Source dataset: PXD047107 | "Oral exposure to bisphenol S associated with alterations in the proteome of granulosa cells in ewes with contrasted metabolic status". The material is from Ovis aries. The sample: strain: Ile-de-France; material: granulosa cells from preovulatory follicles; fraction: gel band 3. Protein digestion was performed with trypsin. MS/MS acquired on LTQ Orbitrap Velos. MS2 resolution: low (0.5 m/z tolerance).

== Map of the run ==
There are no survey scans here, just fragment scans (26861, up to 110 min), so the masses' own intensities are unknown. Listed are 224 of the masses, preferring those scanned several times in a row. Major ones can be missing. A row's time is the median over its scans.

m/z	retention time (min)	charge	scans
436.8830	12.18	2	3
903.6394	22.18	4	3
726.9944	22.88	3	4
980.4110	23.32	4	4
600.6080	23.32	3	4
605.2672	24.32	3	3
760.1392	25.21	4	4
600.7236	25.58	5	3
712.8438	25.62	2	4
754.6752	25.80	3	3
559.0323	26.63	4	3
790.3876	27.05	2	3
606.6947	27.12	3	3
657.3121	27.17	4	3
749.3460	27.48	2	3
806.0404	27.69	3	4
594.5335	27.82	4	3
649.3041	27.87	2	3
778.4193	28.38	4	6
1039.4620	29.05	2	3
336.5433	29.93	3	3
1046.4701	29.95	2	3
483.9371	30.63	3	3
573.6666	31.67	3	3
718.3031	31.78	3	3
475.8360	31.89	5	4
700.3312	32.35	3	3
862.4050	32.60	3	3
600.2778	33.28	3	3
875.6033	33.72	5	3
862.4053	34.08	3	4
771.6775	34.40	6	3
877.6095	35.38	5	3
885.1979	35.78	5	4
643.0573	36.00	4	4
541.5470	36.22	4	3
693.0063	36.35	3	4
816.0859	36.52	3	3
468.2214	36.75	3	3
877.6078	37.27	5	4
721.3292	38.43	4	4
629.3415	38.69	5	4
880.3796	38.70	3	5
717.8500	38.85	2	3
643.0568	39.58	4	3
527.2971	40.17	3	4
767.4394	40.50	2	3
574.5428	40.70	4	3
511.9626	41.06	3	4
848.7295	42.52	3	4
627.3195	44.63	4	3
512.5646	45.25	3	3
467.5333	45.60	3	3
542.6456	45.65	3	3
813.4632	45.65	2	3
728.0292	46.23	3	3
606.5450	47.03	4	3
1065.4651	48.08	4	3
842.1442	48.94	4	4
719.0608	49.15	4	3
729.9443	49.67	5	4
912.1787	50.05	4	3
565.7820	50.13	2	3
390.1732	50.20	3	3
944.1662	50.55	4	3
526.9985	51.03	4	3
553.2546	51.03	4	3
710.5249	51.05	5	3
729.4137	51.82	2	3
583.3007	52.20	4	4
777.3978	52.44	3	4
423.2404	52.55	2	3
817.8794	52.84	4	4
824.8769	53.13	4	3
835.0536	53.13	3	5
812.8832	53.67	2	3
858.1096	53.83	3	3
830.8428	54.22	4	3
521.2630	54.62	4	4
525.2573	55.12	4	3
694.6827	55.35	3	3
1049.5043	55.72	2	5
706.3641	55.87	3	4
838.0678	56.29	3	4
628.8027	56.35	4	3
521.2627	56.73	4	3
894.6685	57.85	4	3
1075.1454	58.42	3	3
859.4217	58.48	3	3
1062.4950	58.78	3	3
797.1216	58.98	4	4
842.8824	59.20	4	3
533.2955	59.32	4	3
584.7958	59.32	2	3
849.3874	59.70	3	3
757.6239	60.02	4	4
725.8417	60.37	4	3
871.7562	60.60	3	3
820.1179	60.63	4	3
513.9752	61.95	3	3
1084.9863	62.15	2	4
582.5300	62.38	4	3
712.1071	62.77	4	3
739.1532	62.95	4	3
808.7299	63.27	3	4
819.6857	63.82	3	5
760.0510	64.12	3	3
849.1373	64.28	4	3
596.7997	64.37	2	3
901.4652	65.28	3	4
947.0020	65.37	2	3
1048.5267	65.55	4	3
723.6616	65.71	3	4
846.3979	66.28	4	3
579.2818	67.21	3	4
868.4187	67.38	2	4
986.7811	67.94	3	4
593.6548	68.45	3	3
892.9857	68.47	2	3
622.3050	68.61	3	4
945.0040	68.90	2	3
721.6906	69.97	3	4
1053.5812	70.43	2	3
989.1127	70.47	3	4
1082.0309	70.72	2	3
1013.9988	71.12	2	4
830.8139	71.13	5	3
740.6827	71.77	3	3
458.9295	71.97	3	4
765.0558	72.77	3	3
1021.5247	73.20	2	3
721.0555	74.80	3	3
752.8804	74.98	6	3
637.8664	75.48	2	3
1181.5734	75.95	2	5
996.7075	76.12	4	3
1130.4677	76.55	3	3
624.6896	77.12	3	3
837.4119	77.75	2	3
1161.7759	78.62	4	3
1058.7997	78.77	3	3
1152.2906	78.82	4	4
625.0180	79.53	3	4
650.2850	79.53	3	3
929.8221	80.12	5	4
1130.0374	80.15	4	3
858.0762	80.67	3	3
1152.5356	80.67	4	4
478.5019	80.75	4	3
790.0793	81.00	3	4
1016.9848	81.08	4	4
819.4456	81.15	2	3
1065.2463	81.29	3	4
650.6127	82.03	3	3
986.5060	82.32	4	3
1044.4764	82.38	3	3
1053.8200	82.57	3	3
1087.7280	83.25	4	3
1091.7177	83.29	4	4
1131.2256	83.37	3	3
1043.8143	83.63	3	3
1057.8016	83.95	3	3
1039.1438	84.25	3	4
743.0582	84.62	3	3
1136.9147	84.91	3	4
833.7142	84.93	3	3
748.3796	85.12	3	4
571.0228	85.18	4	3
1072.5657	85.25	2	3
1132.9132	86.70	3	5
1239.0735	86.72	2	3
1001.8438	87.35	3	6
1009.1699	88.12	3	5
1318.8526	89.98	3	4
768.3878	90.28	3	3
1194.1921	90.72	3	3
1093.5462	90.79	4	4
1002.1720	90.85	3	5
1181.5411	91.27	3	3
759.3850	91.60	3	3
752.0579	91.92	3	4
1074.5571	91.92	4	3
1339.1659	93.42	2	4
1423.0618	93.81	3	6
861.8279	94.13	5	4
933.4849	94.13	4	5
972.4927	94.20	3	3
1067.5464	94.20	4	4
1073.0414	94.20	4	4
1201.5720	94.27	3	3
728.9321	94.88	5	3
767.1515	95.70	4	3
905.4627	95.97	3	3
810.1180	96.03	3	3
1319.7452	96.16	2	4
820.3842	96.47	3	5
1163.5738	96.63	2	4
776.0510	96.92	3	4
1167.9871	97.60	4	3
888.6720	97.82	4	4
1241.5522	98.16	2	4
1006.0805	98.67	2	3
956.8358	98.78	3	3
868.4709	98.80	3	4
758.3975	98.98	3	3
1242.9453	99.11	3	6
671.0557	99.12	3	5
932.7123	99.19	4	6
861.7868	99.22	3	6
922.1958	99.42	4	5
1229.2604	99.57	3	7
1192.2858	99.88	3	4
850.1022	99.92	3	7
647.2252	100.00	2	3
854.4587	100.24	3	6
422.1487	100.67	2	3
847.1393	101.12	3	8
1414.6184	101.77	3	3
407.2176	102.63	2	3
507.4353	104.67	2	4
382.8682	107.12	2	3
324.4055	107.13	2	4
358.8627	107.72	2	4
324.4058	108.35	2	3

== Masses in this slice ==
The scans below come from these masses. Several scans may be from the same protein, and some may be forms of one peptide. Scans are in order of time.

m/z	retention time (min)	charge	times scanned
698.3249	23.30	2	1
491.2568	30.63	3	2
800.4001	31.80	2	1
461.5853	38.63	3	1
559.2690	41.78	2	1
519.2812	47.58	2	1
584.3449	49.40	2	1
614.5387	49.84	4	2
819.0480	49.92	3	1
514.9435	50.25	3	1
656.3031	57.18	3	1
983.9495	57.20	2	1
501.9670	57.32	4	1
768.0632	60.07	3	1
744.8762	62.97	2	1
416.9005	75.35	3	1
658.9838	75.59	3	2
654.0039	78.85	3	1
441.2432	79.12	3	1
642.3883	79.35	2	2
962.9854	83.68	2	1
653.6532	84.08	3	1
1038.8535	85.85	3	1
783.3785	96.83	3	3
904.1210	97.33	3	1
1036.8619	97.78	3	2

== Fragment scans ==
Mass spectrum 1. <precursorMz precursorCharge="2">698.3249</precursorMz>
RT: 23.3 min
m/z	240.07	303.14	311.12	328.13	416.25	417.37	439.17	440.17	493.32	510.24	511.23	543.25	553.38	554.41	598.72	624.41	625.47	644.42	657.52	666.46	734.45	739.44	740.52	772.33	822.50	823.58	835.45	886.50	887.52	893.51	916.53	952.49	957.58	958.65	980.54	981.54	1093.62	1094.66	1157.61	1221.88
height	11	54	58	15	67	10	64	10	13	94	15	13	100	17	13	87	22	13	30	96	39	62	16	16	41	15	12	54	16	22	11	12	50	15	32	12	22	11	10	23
Putative peptide: [Gln->pyro-Glu]-QAQQAM[Oxidation]DAHLQR [99%]
From: Uncharacterized protein (LOC101113728, A0AC11ESM5)
Assigned peaks: 303.14 y_2 | 416.25 y_3 | 553.38 y_4 | 624.41 y_5 | 739.44 y_6 | 886.50 y_7 | 957.58 y_8 | 543.25 y_9++ | 311.12 b_3 | 439.17 b_4 | 510.24 b_5 | 657.52 b_6 | 772.33 b_7 | 980.54 b_9 | 1093.62 b_10 | 493.32 b_5-NH3 | 952.49 a_9 | 417.37 y_3 M+1 | 440.17 b_4 M+1 | 511.23 b_5 M+1 | 554.41 y_4 M+1 | 625.47 y_5 M+1 | 740.52 y_6 M+1 | 887.52 y_7 M+1 | 958.65 y_8 M+1 | 981.54 b_9 M+1 | 1094.66 b_10 M+1

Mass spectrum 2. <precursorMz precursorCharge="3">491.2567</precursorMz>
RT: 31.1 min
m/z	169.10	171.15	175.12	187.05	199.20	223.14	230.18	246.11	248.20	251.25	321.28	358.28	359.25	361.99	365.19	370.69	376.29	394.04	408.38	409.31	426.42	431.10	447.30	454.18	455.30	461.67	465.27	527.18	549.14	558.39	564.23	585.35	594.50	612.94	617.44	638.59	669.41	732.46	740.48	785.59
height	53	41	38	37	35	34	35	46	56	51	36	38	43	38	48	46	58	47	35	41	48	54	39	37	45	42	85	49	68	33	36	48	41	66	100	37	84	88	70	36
Putative peptide: GHLTPYADQLQTK [99%]
From: Apolipoprotein A4 (APOA4, A0AC11CKK6)
Assigned peaks: 248.20 y_2 | 376.29 y_3 | 617.44 y_5 | 732.46 y_6 | 409.31 b_4 | 669.41 b_6 | 740.48 b_7 | 370.69 b_7++ | 549.14 b_10++ | 612.94 b_11++

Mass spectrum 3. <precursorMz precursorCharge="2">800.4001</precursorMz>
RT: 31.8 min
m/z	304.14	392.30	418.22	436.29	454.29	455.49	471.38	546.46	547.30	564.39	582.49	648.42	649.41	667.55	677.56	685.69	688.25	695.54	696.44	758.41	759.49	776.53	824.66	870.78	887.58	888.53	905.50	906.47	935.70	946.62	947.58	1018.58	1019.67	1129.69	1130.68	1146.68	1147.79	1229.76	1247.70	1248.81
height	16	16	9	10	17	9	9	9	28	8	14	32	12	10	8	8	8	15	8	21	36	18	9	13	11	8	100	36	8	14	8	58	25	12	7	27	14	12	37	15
Putative peptide: [Gln->pyro-Glu]-QIKTQIEQTNEER [99%]
From: Uncharacterized protein (LOC101113728, A0AC11ESM5)
Assigned peaks: 304.14 y_2 | 547.30 y_4 | 648.42 y_5 | 776.53 y_6 | 905.50 y_7 | 1018.58 y_8 | 1146.68 y_9 | 1247.70 y_10 | 688.25 y_11++ | 454.29 b_4 | 582.49 b_5 | 695.54 b_6 | 824.66 b_7 | 758.41 y_6-H2O | 887.58 y_7-H2O | 1129.69 y_9-NH3 | 1229.76 y_10-H2O | 436.29 b_4-H2O | 564.39 b_5-H2O | 677.56 b_6-H2O | 935.70 b_8-NH3 | 667.55 a_6 | 649.41 y_5 M+1 | 696.44 b_6 M+1 | 906.47 y_7 M+1 | 1019.67 y_8 M+1 | 1130.68 y_9-NH3 M+1 | 1147.79 y_9 M+1 | 1248.81 y_10 M+1

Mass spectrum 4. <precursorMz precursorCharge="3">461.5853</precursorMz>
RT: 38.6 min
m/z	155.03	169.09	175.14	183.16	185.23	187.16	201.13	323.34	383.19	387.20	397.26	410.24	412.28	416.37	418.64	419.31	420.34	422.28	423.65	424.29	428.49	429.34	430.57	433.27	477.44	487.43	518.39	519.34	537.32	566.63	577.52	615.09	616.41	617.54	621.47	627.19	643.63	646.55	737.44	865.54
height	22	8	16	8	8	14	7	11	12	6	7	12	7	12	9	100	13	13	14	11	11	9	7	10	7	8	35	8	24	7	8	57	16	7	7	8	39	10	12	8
Putative peptide: PGPAVDAEKVPFR [99%]
From: Fatty acid desaturase domain-containing protein (JEQ12_017561, A0A836D277)
Assigned peaks: 175.14 y_1 | 419.31 y_3 | 518.39 y_4 | 646.55 y_5 | 566.63 y_10++ | 615.09 y_11++ | 643.63 y_12++ | 155.03 b_2 | 323.34 b_4 | 422.28 b_5 | 537.32 b_6 | 737.44 b_8 | 865.54 b_9 | 433.27 b_9++ | 420.34 y_3 M+1

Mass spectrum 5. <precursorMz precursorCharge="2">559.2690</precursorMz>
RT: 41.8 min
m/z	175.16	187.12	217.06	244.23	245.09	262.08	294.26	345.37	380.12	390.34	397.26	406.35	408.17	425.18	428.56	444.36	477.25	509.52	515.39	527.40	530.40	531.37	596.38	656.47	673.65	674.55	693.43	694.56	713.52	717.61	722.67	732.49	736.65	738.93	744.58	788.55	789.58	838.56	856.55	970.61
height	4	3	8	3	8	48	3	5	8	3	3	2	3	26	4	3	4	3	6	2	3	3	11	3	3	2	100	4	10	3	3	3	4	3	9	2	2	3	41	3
Putative peptide: FNYPSNTFK [99%]
From: NADH-ubiquinone oxidoreductase chain 5 (MT-ND5, O78756)
Assigned peaks: 294.26 y_2 | 596.38 y_5 | 693.43 y_6 | 856.55 y_7 | 970.61 y_8 | 262.08 b_2 | 425.18 b_3 | 838.56 y_7-H2O | 244.23 b_2-H2O | 245.09 b_2-NH3 | 408.17 b_3-NH3 | 397.26 a_3 | 694.56 y_6 M+1

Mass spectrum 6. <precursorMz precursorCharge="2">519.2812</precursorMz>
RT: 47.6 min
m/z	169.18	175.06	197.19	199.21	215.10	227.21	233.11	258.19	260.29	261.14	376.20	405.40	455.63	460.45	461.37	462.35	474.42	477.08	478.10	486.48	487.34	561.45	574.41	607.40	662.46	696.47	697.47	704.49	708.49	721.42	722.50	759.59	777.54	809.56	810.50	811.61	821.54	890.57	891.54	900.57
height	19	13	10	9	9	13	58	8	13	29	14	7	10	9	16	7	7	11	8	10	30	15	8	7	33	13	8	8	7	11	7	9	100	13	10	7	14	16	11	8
Putative peptide: M[Oxidation]LDTSTLLK [99%]
From: Uncharacterized protein (LOC101113728, A0AC11ESM5)
Assigned peaks: 260.29 y_2 | 474.42 y_4 | 561.45 y_5 | 662.46 y_6 | 777.54 y_7 | 890.57 y_8 | 261.14 b_2 | 376.20 b_3 | 233.11 a_2

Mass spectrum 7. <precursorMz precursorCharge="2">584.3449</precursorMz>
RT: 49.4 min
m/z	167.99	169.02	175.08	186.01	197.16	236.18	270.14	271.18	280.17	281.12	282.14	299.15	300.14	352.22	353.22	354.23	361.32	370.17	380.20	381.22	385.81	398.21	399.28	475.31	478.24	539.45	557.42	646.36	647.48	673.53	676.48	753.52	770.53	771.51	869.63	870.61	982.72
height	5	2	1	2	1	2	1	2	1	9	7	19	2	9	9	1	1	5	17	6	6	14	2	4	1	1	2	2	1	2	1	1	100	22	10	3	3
Putative peptide: QGLVPVVNSVR [99%]
From: Apolipoprotein A4 (APOA4, A0AC11CKK6)
Assigned peaks: 475.31 y_4 | 673.53 y_6 | 770.53 y_7 | 385.81 y_7++ | 869.63 y_8 | 982.72 y_9 | 299.15 b_3 | 398.21 b_4 | 167.99 b_2-H2O | 281.12 b_3-H2O | 380.20 b_4-H2O | 370.17 a_4 | 399.28 b_4 M+1 | 771.51 y_7 M+1 | 870.61 y_8 M+1

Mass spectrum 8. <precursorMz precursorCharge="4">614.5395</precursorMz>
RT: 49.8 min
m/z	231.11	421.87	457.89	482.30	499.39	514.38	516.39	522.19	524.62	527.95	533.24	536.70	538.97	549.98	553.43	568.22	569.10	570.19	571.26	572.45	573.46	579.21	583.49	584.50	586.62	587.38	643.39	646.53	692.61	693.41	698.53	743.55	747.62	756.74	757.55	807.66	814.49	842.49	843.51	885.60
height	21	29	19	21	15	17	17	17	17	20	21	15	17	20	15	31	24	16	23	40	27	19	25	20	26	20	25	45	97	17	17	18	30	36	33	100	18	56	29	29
Putative peptide: TPYHFPVTEFTENNDRTVC[Carbamidomethyl]K [90%]
From: Uncharacterized protein (LOC101113728, A0AC11ESM5)
Assigned peaks: 568.22 y_9++ | 692.61 y_11++ | 756.74 y_12++ | 807.66 y_13++ | 646.53 b_5 | 842.49 b_7 | 421.87 b_7++ | 536.70 b_9++ | 843.51 b_7 M+1

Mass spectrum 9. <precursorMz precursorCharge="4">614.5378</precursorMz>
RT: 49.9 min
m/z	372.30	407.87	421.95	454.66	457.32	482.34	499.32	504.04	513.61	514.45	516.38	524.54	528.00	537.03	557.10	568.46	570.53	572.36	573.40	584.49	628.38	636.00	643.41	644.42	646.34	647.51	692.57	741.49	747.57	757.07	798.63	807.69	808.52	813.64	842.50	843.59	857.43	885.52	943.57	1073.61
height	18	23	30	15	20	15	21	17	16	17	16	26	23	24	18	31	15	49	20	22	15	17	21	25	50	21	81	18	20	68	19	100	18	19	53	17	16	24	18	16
The same precursor as scan 8 and at about the same time. Shared peaks include that scan's b_5, b_7, b_7++, b_9++, y_9++, y_11++, y_12++ and y_13++.
Putative peptide: TPYHFPVTEFTENNDRTVC[Carbamidomethyl]K [90%]
From: Uncharacterized protein (LOC101113728, A0AC11ESM5)
Assigned peaks: 504.04 y_8++ | 568.46 y_9++ | 692.57 y_11++ | 757.07 y_12++ | 807.69 y_13++ | 499.32 b_4 | 646.34 b_5 | 372.30 b_6++ | 842.50 b_7 | 421.95 b_7++ | 943.57 b_8 | 537.03 b_9++ | 628.38 b_5-H2O | 647.51 b_5 M+1 | 843.59 b_7 M+1

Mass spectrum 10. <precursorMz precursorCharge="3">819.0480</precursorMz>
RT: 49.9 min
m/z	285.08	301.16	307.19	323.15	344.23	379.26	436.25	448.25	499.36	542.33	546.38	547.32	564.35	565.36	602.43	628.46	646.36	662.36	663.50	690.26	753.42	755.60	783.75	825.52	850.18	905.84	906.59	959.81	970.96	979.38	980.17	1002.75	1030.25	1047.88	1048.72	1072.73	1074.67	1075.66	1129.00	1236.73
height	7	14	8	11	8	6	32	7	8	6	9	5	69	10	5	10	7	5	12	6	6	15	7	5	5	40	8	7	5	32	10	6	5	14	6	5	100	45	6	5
Putative peptide: TPYHFPVTEFTENNDRTVC[Carbamidomethyl]K [90%]
From: Uncharacterized protein (LOC101113728, A0AC11ESM5)
Assigned peaks: 307.19 y_2 | 663.50 y_5 | 1236.73 y_10 | 905.84 y_15++ | 979.38 y_16++ | 1047.88 y_17++ | 1129.00 y_18++ | 753.42 y_18+++ | 499.36 b_4 | 646.36 b_5 | 1072.73 b_9 | 1074.67 b_18++ | 344.23 b_3-H2O | 628.46 b_5-H2O

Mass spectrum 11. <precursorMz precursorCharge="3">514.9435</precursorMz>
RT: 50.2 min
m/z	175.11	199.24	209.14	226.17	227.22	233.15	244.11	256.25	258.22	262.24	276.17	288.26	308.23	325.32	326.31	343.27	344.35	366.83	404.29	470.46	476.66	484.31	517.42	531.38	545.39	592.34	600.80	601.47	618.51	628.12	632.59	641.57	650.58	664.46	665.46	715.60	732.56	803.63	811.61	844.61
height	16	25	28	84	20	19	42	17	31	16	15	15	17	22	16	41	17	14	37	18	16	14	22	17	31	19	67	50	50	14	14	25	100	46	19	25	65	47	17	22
Putative peptide: DKVSSFFNTLKEK [99%]
From: Apolipoprotein A4 (APOA4, A0AC11CKK6)
Assigned peaks: 276.17 y_2 | 404.29 y_3 | 517.42 y_4 | 618.51 y_5 | 732.56 y_6 | 366.83 y_6++ | 600.80 y_10++ | 650.58 y_11++ | 244.11 b_2 | 343.27 b_3 | 664.46 b_6 | 811.61 b_7 | 641.57 y_11-H2O++ | 226.17 b_2-H2O | 325.32 b_3-H2O | 665.46 b_6 M+1

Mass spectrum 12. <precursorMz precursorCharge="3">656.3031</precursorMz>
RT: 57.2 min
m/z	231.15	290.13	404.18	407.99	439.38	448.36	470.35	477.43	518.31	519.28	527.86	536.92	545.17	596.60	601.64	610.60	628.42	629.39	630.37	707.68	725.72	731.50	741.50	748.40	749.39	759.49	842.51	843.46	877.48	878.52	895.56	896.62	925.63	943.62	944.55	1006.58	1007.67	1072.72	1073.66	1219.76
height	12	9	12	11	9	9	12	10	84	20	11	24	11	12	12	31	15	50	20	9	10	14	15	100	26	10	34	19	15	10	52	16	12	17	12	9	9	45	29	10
Compared with scan 9, the neutral mass is about 488.23 Da lighter. The peaks in common include scan 9's b_7, b_8 and b_9++. Shifted by that mass, divided by the ion's charge: scan 9's y_11++ to 448.36 (y_7++ here).
Putative peptide: TPYHFPVTEFTENNDR [99%]
From: Uncharacterized protein (LOC101113728, A0AC11ESM5)
Assigned peaks: 290.13 y_2 | 404.18 y_3 | 518.31 y_4 | 748.40 y_6 | 895.56 y_7 | 448.36 y_7++ | 842.51 b_7 | 943.62 b_8 | 1072.72 b_9 | 536.92 b_9++ | 1219.76 b_10 | 610.60 b_10++ | 725.72 b_12++ | 877.48 y_7-H2O | 628.42 b_5-H2O | 527.86 b_9-H2O++ | 601.64 b_10-H2O++ | 629.39 y_5-H2O or b_5-NH3 | 519.28 y_4 M+1 | 749.39 y_6 M+1 | 843.46 b_7 M+1 | 878.52 y_7-H2O M+1 | 896.62 y_7 M+1 | 944.55 b_8 M+1 | 1073.66 b_9 M+1

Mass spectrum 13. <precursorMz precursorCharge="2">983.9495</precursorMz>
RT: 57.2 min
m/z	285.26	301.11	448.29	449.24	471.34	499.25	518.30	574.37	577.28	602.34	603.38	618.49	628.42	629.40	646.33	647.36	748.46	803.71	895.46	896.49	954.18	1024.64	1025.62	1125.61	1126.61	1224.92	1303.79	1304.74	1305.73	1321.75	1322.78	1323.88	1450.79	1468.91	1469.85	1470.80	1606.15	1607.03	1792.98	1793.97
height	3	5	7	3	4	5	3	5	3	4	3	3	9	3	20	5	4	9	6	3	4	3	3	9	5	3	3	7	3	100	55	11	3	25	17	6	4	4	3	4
The same neutral mass as scan 12, at another charge and at about the same time. The peaks in common include scan 12's y_4, y_6 and y_7.
Putative peptide: TPYHFPVTEFTENNDR [99%]
From: Uncharacterized protein (LOC101113728, A0AC11ESM5)
Assigned peaks: 518.30 y_4 | 748.46 y_6 | 895.46 y_7 | 1024.64 y_8 | 1125.61 y_9 | 1321.75 y_11 | 1468.91 y_12 | 803.71 y_13++ | 499.25 b_4 | 646.33 b_5 | 1792.98 b_15 | 1304.74 y_11-NH3 | 1450.79 y_12-H2O | 628.42 b_5-H2O | 471.34 a_4 | 618.49 a_5 | 896.49 y_7 M+1 | 1025.62 y_8 M+1 | 1126.61 y_9 M+1 | 1305.73 y_11-NH3 M+1 | 1322.78 y_11 M+1 | 1469.85 y_12 M+1

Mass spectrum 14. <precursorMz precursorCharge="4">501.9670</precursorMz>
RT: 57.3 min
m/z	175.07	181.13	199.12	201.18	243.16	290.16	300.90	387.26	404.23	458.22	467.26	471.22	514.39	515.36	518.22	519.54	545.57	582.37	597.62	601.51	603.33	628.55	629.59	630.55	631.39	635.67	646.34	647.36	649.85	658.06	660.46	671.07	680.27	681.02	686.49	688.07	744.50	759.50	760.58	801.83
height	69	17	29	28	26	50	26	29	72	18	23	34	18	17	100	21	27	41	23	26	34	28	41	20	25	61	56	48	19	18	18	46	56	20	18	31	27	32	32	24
Relative to scan 12, the neutral mass is about 37.95 Da heavier. Shared peaks include scan 12's y_2, y_3 and y_4. Moved by the same mass, divided by the ion's charge: that scan's b_10++ to 629.59, b_12++ to 744.50.
Putative peptide: TPYHFPVTEFTENNDR and a potassium ion in place of a proton (+37.956 Da), position not fixed by the fragments [90%]
From: Uncharacterized protein (LOC101113728, A0AC11ESM5)
Assigned peaks: 175.07 y_1 | 290.16 y_2 | 404.23 y_3 | 518.22 y_4 | 582.37 y_9++ | 603.33 y_14+++ | 635.67 y_15+++ | 199.12 b_2 | 646.34 b_5 | 629.59 b_10++ | 744.50 b_12++ | 801.83 b_13++ | 387.26 y_3-NH3 | 181.13 b_2-H2O | 680.27 y_11++ or b_11++

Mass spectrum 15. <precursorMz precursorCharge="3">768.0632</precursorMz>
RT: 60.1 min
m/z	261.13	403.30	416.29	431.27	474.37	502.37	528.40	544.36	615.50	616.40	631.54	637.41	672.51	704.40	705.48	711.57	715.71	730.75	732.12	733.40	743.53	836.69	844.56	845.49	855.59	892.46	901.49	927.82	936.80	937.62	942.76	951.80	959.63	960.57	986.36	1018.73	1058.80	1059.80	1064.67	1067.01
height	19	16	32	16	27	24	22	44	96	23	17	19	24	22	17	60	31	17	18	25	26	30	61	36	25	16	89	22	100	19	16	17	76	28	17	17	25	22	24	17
Putative peptide: LGPYAEELRSQVDTQAQQLR [99%]
From: Apolipoprotein A4 (APOA4, A0AC11CKK6)
Assigned peaks: 416.29 y_3 | 544.36 y_4 | 615.50 y_5 | 743.53 y_6 | 844.56 y_7 | 959.63 y_8 | 1058.80 y_9 | 637.41 y_11++ | 715.71 y_12++ | 836.69 y_14++ | 936.80 y_16++ | 1067.01 y_18++ | 711.57 y_18+++ | 730.75 y_19+++ | 431.27 b_4 | 502.37 b_5 | 631.54 b_6 | 672.51 b_12++ | 1064.67 b_19++ | 855.59 b_8-H2O | 403.30 a_4 | 474.37 a_5 | 616.40 y_5 M+1 | 845.49 y_7 M+1 | 960.57 y_8 M+1

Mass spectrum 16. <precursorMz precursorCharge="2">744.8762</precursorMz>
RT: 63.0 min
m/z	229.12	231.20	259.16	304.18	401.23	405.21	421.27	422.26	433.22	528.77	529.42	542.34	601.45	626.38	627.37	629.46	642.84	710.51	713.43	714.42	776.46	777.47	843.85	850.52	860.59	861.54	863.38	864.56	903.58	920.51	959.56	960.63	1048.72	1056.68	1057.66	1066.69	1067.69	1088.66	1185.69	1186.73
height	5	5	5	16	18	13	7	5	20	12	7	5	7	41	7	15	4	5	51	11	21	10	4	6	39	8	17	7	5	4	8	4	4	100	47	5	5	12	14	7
Putative peptide: GFVEPVFSPQPER [99%]
From: Polyprenol dehydrogenase (JEQ12_019595, A0A835ZLH8)
Assigned peaks: 401.23 y_3 | 529.42 y_4 | 626.38 y_5 | 713.43 y_6 | 860.59 y_7 | 959.56 y_8 | 1056.68 y_9 | 528.77 y_9++ | 642.84 y_11++ | 433.22 b_4 | 629.46 b_6 | 776.46 b_7 | 863.38 b_8 | 1088.66 b_10 | 405.21 a_4 | 601.45 a_6 | 304.18 y_2 or b_3 | 1185.69 y_10 or b_11 | 627.37 y_5 M+1 | 714.42 y_6 M+1 | 777.47 b_7 M+1 | 861.54 y_7 M+1 | 864.56 b_8 M+1 | 1057.66 y_9 M+1

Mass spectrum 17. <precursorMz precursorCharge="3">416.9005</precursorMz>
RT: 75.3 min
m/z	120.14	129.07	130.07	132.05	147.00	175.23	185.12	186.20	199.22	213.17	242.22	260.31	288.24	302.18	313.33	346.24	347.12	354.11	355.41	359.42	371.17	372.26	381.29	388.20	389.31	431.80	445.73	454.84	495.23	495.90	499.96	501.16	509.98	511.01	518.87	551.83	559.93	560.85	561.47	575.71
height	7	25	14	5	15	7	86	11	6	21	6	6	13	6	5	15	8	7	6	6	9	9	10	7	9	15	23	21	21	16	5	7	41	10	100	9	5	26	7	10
Putative peptide: VLPSIVNEVLK plus a calcium ion in place of two protons (+37.947 Da), site not determined [90%]
From: Prohibitin 2 (PHB2, A0AC11CZN2)
Assigned peaks: 147.00 y_1 | 518.87 y_9++ | 575.71 y_10++ | 213.17 b_2 | 445.73 b_8++ | 495.23 b_9++ | 551.83 b_10++ | 129.07 y_1-H2O | 185.12 a_2

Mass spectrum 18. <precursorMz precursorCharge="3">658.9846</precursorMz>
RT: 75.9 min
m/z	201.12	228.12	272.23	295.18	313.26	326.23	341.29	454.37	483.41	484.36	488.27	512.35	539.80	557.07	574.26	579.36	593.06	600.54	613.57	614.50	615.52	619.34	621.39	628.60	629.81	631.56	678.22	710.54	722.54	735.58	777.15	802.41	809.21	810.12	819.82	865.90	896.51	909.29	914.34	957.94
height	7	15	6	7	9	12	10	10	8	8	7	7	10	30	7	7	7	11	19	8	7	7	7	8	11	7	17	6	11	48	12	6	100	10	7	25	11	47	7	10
Putative peptide: ASSIM[Oxidation]DELFQDRFFPR [99%]
From: Uncharacterized protein (LOC101113728, A0AC11ESM5)
Assigned peaks: 272.23 y_2 | 722.54 y_5 | 483.41 y_7++ | 557.07 y_8++ | 613.57 y_9++ | 678.22 y_10++ | 735.58 y_11++ | 809.21 y_12++ | 539.80 y_12+++ | 865.90 y_13++ | 909.29 y_14++ | 621.39 b_6 | 228.12 b_3-H2O | 341.29 b_4-H2O | 488.27 b_5-H2O

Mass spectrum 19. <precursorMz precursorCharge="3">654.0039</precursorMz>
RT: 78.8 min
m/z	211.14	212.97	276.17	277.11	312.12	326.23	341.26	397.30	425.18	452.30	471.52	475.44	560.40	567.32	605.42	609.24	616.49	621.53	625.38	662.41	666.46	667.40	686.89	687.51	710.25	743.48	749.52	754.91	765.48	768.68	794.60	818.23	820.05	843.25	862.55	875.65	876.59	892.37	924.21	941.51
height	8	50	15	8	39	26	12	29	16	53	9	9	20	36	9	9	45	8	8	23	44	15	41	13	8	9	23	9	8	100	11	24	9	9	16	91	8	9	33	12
Putative peptide: LPDVYGVFQFKVDYNR [99%]
From: Dolichyl-diphosphooligosaccharide--protein glycosyltransferase non-catalytic subunit (DDOST, A0AC11CHD1)
Assigned peaks: 452.30 y_3 | 567.32 y_4 | 666.46 y_5 | 794.60 y_6 | 941.51 y_7 | 471.52 y_7++ | 609.24 y_9++ | 686.89 y_11++ | 768.68 y_12++ | 818.23 y_13++ | 875.65 y_14++ | 924.21 y_15++ | 616.49 y_15+++ | 211.14 b_2 | 326.23 b_3 | 425.18 b_4 | 754.91 b_13++ | 397.30 a_4 | 560.40 a_5 | 667.40 y_5 M+1

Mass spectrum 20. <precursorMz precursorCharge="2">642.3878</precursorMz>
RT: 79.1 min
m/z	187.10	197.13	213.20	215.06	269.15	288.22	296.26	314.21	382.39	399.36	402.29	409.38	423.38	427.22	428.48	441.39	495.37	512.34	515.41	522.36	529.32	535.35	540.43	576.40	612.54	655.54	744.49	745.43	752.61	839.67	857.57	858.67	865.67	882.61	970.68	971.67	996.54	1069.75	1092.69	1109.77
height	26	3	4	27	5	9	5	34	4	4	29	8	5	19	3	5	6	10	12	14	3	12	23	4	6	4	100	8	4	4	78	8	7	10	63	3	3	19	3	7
Putative peptide: TLVLLDNLNLR [99%]
From: Dolichyl-diphosphooligosaccharide--protein glycosyltransferase non-catalytic subunit (DDOST, A0AC11CHD1)
Assigned peaks: 288.22 y_2 | 402.29 y_3 | 515.41 y_4 | 744.49 y_6 | 857.57 y_7 | 970.68 y_8 | 1069.75 y_9 | 535.35 y_9++ | 215.06 b_2 | 314.21 b_3 | 427.22 b_4 | 540.43 b_5 | 655.54 b_6 | 882.61 b_8 | 996.54 b_9 | 1109.77 b_10 | 612.54 y_5-NH3 | 839.67 y_7-H2O | 197.13 b_2-H2O | 296.26 b_3-H2O | 409.38 b_4-H2O | 522.36 b_5-H2O | 752.61 b_7-NH3 | 865.67 b_8-NH3 | 1092.69 b_10-NH3 | 187.10 a_2 | 399.36 a_4 | 745.43 y_6 M+1 | 858.67 y_7 M+1 | 971.67 y_8 M+1

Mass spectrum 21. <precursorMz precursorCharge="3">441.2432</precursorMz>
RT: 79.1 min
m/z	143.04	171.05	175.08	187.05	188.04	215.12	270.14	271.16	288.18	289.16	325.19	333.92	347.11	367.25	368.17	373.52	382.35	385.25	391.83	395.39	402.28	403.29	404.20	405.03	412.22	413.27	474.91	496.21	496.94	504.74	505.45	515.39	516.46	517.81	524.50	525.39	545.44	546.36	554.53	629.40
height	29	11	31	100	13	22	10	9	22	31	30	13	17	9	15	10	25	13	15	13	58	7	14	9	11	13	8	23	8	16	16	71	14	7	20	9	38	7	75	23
Compared with scan 20, this peptide measures about 37.95 Da heavier. Shared peaks include that scan's b_2, y_2, y_3 and y_4. Moved by the same mass, divided by the ion's charge: scan 20's y_9++ to 554.53.
Putative peptide: TLVLLDNLNLR, carrying a calcium ion in place of two protons (+37.947 Da) at an undetermined site [90%]
From: Dolichyl-diphosphooligosaccharide--protein glycosyltransferase non-catalytic subunit (DDOST, A0AC11CHD1)
Assigned peaks: 175.08 y_1 | 288.18 y_2 | 402.28 y_3 | 515.39 y_4 | 629.40 y_5 | 391.83 y_6++ | 504.74 y_8++ | 554.53 y_9++ | 215.12 b_2 | 347.11 b_6++ | 404.20 b_7++ | 517.81 b_9++ | 385.25 y_3-NH3 | 545.44 y_9-H2O++ | 395.39 b_7-H2O++ | 187.05 a_2 | 403.29 y_3 M+1 | 516.46 y_4 M+1

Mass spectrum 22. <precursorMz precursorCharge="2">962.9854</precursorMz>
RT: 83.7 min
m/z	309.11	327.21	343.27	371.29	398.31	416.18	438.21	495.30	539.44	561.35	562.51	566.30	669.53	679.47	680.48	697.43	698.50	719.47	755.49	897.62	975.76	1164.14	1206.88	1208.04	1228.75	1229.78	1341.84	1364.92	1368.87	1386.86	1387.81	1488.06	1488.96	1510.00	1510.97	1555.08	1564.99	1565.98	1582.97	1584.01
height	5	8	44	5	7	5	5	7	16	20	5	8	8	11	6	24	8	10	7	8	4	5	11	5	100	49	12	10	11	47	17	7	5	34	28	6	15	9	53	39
Putative peptide: ESQAPALPAQEEIPVPLGG and a sodium ion in place of a proton (+21.982 Da), position not fixed by the fragments [40%]
From: Apolipoprotein A4 (APOA4, A0AC11CKK6), if the peptide is right
Assigned peaks: 343.27 y_4 | 539.44 y_6 | 1228.75 y_12 | 1341.84 y_13 | 1510.00 y_15 | 416.18 b_4 | 697.43 b_7 | 1386.86 b_13 | 1582.97 b_15 | 327.21 b_3-H2O | 398.31 b_4-H2O | 495.30 b_5-H2O | 566.30 b_6-H2O | 679.47 b_7-H2O | 975.76 b_10-H2O | 1368.87 b_13-H2O | 1564.99 b_15-H2O | 669.53 a_7 | 698.50 b_7 M+1 | 1229.78 y_12 M+1 | 1387.81 b_13 M+1 | 1510.97 y_15 M+1 | 1565.98 b_15-H2O M+1 | 1584.01 b_15 M+1

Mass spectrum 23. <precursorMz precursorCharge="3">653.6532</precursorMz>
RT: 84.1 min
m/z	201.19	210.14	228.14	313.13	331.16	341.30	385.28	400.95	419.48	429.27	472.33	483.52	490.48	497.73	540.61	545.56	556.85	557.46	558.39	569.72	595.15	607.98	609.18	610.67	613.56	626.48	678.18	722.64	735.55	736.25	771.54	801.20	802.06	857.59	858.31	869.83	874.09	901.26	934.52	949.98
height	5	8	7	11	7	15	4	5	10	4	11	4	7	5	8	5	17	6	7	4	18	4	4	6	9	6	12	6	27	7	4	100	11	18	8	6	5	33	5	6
Compared with scan 18, this peptide measures about 15.99 Da lighter. Shared peaks include scan 18's y_8++, y_9++, y_10++ and y_11++. Moved by the same mass, divided by the ion's charge: scan 18's y_12++ to 801.20, y_13++ to 857.59, y_14++ to 901.26.
Putative peptide: ASSIMDELFQDRFFPR [99%]
From: Uncharacterized protein (LOC101113728, A0AC11ESM5)
Assigned peaks: 210.14 y_3++ | 556.85 y_8++ | 613.56 y_9++ | 678.18 y_10++ | 735.55 y_11++ | 801.20 y_12++ | 857.59 y_13++ | 901.26 y_14++ | 497.73 b_9++ | 595.15 y_14-H2O+++ | 228.14 b_3-H2O | 341.30 b_4-H2O | 472.33 b_5-H2O | 419.48 y_6++ or y_3

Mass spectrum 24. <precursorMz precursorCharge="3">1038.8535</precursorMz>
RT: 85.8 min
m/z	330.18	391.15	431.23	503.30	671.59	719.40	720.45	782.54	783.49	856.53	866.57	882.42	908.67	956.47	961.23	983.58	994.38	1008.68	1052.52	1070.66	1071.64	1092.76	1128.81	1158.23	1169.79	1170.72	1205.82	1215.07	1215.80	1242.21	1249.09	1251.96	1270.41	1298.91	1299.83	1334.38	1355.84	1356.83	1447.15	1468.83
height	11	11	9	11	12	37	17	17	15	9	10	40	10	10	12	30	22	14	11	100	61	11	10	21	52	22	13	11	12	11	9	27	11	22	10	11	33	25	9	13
Putative peptide: SELTQQLNTLFQDKLGEVSTYTDDLQK [99%]
From: Apolipoprotein A4 (APOA4, A0AC11CKK6)
Assigned peaks: 503.30 y_4 | 719.40 y_6 | 882.42 y_7 | 983.58 y_8 | 1070.66 y_9 | 1169.79 y_10 | 1298.91 y_11 | 1355.84 y_12 | 1468.83 y_13 | 856.53 y_15++ | 994.38 y_17++ | 1158.23 y_20++ | 1215.07 y_21++ | 330.18 b_3 | 431.23 b_4 | 1128.81 b_10 | 1249.09 b_22++ | 1052.52 y_9-H2O | 1205.82 y_21-H2O++ | 782.54 b_7-H2O | 720.45 y_6 M+1 | 1071.64 y_9 M+1 | 1170.72 y_10 M+1 | 1299.83 y_11 M+1 | 1356.83 y_12 M+1

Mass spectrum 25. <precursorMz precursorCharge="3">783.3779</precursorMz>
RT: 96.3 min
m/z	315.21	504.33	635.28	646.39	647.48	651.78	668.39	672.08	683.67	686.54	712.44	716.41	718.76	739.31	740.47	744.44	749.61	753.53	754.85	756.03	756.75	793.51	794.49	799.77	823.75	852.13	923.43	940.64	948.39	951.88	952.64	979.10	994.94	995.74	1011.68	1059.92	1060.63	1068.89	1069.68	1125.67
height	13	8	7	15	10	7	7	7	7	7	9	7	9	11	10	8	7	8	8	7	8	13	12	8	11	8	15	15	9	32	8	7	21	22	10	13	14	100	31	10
Putative peptide: VIFSGSLDFFSDAFFNSAVQK + a sodium ion in place of a proton (+21.982 Da) (site open) [40%]
From: Dolichyl-diphosphooligosaccharide--protein glycosyltransferase non-catalytic subunit (DDOST, A0AC11CHD1), if the peptide is right
Assigned peaks: 646.39 y_6 | 793.51 y_7 | 940.64 y_8 | 1011.68 y_9 | 754.85 y_13++ | 951.88 y_17++ | 994.94 y_18++ | 1068.89 y_19++ | 504.33 b_5 | 852.13 b_15++ | 672.08 y_12-H2O++ | 686.54 b_7-H2O | 979.10 b_18-H2O++

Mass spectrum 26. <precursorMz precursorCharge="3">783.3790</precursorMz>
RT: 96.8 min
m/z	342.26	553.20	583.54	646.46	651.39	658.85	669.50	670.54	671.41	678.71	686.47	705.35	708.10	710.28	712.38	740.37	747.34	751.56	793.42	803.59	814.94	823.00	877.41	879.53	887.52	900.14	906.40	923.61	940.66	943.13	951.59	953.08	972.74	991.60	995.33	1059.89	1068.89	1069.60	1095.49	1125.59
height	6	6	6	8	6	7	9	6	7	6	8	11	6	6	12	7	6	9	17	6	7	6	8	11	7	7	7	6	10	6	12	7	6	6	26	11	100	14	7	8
Putative peptide: VIFSGSLDFFSDAFFNSAVQK with a sodium ion in place of a proton (+21.982 Da); the site is not settled [40%]
From: Dolichyl-diphosphooligosaccharide--protein glycosyltransferase non-catalytic subunit (DDOST, A0AC11CHD1), if the peptide is right
Assigned peaks: 646.46 y_6 | 793.42 y_7 | 940.66 y_8 | 823.00 y_14++ | 879.53 y_15++ | 951.59 y_17++ | 995.33 y_18++ | 1068.89 y_19++ | 669.50 b_12++ | 342.26 b_3-H2O | 686.47 b_7-H2O | 900.14 b_16-H2O++ | 1059.89 y_19-H2O++ or y_19-NH3++

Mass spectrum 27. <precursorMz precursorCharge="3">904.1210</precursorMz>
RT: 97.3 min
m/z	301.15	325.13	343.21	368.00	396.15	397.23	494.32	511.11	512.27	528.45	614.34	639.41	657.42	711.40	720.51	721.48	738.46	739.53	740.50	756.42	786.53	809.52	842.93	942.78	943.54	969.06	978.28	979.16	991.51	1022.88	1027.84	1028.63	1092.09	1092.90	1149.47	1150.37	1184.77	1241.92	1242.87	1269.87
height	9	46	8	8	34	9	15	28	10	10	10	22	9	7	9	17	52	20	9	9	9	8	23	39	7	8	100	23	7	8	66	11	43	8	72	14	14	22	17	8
Putative peptide: EVNADQVATVIWDYFSQLGNNAKK [90%]
From: Apolipoprotein A4 (APOA4, A0AC11CKK6)
Assigned peaks: 1269.87 y_11 | 942.78 y_16++ | 978.28 y_17++ | 1027.84 y_18++ | 1149.47 y_20++ | 1184.77 y_21++ | 1241.92 y_22++ | 343.21 b_3 | 657.42 b_6 | 756.42 b_7 | 721.48 b_13++ | 614.34 y_6-NH3 | 969.06 y_17-H2O++ | 325.13 b_3-H2O | 396.15 b_4-H2O | 511.11 b_5-H2O | 639.41 b_6-H2O | 738.46 b_7-H2O | 809.52 b_8-H2O | 397.23 b_4-H2O M+1 | 512.27 b_5-H2O M+1 | 739.53 b_7-H2O M+1

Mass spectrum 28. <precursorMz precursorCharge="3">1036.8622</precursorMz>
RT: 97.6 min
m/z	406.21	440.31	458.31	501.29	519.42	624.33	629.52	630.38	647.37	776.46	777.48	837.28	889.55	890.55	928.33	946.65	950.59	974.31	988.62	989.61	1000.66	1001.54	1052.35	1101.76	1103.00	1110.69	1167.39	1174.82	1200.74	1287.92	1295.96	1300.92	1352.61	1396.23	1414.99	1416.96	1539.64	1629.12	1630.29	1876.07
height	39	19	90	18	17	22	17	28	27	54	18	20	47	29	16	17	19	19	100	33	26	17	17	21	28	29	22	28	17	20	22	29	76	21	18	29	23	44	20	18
Putative peptide: VGETAPPNAYTVTDLVEYSIVIEQLSDGK [90%]
From: Dolichyl-diphosphooligosaccharide--protein glycosyltransferase non-catalytic subunit (DDOST, A0AC11CHD1)
Assigned peaks: 406.21 y_4 | 519.42 y_5 | 647.37 y_6 | 776.46 y_7 | 889.55 y_8 | 988.62 y_9 | 458.31 b_5 | 837.28 b_9 | 1000.66 b_10 | 1200.74 b_12 | 1416.96 b_14 | 1629.12 b_16 | 1110.69 b_21++ | 1167.39 b_22++ | 1295.96 b_24++ | 1352.61 b_25++ | 629.52 y_6-H2O | 630.38 y_6-NH3 | 440.31 b_5-H2O | 1052.35 b_20-H2O++ | 624.33 a_7 | 777.48 y_7 M+1 | 890.55 y_8 M+1 | 989.61 y_9 M+1 | 1001.54 b_10 M+1 | 1630.29 b_16 M+1

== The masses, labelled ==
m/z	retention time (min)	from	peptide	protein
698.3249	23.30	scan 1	[Gln->pyro-Glu]-QAQQAM[Oxidation]DAHLQR	Uncharacterized protein (A0AC11ESM5)
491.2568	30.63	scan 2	GHLTPYADQLQTK	APOA4
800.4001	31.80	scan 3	[Gln->pyro-Glu]-QIKTQIEQTNEER	Uncharacterized protein (A0AC11ESM5)
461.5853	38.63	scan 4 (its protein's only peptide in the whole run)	PGPAVDAEKVPFR	Fatty acid desaturase domain-containing protein (A0A836D277) (rests on one peptide)
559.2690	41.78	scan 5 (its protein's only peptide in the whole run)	FNYPSNTFK	MT-ND5 (rests on one peptide)
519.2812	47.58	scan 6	M[Oxidation]LDTSTLLK	Uncharacterized protein (A0AC11ESM5)
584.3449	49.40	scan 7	QGLVPVVNSVR	APOA4
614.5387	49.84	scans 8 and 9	TPYHFPVTEFTENNDRTVC[Carbamidomethyl]K	Uncharacterized protein (A0AC11ESM5)
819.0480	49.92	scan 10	TPYHFPVTEFTENNDRTVC[Carbamidomethyl]K	Uncharacterized protein (A0AC11ESM5)
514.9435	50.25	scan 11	DKVSSFFNTLKEK	APOA4
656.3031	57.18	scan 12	TPYHFPVTEFTENNDR	Uncharacterized protein (A0AC11ESM5)
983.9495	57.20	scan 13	TPYHFPVTEFTENNDR	Uncharacterized protein (A0AC11ESM5)
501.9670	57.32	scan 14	TPYHFPVTEFTENNDR + a potassium ion in place of a proton (+37.956 Da) (site open)	Uncharacterized protein (A0AC11ESM5)
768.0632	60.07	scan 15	LGPYAEELRSQVDTQAQQLR	APOA4
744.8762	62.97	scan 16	GFVEPVFSPQPER	Polyprenol dehydrogenase (A0A835ZLH8)
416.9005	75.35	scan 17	VLPSIVNEVLK + a calcium ion in place of two protons (+37.947 Da) (site open)	PHB2
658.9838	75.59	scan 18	ASSIM[Oxidation]DELFQDRFFPR	Uncharacterized protein (A0AC11ESM5)
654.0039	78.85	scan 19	LPDVYGVFQFKVDYNR	DDOST
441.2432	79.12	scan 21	TLVLLDNLNLR and a calcium ion in place of two protons (+37.947 Da), position not fixed by the fragments	DDOST
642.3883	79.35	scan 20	TLVLLDNLNLR	DDOST
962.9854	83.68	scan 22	ESQAPALPAQEEIPVPLGG + a sodium ion in place of a proton (+21.982 Da) (site open) (only a guess)	APOA4, if the peptide is right
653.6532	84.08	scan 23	ASSIMDELFQDRFFPR	Uncharacterized protein (A0AC11ESM5)
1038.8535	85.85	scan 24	SELTQQLNTLFQDKLGEVSTYTDDLQK	APOA4
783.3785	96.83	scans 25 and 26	VIFSGSLDFFSDAFFNSAVQK with a sodium ion in place of a proton (+21.982 Da) (unlocalised) (only a guess)	DDOST, if the peptide is right
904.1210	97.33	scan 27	EVNADQVATVIWDYFSQLGNNAKK	APOA4
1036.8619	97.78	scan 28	VGETAPPNAYTVTDLVEYSIVIEQLSDGK	DDOST

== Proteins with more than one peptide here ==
- Scans 1, 3, 6, 8, 9, 10, 12, 13, 14, 18 and 23: 6 peptides of Uncharacterized protein (LOC101113728, A0AC11ESM5). These scans cover residues 180-192, 308-323, 378-409 and 475-483 of its 570 residues.
- Scans 2, 7, 11, 15, 24 and 27: 6 peptides of Apolipoprotein A4 (APOA4, A0AC11CKK6). These scans cover residues 21-44, 52-78, 135-154, 199-211, 265-275 and 349-361 of its 380 residues. Scan 22 may belong here too.
- Scans 19, 20, 21 and 28: 3 peptides of Dolichyl-diphosphooligosaccharide--protein glycosyltransferase non-catalytic subunit (DDOST, A0AC11CHD1). These scans cover residues 30-40, 359-387 and 424-439 of its 499 residues. Scans 25 and 26 may belong here too.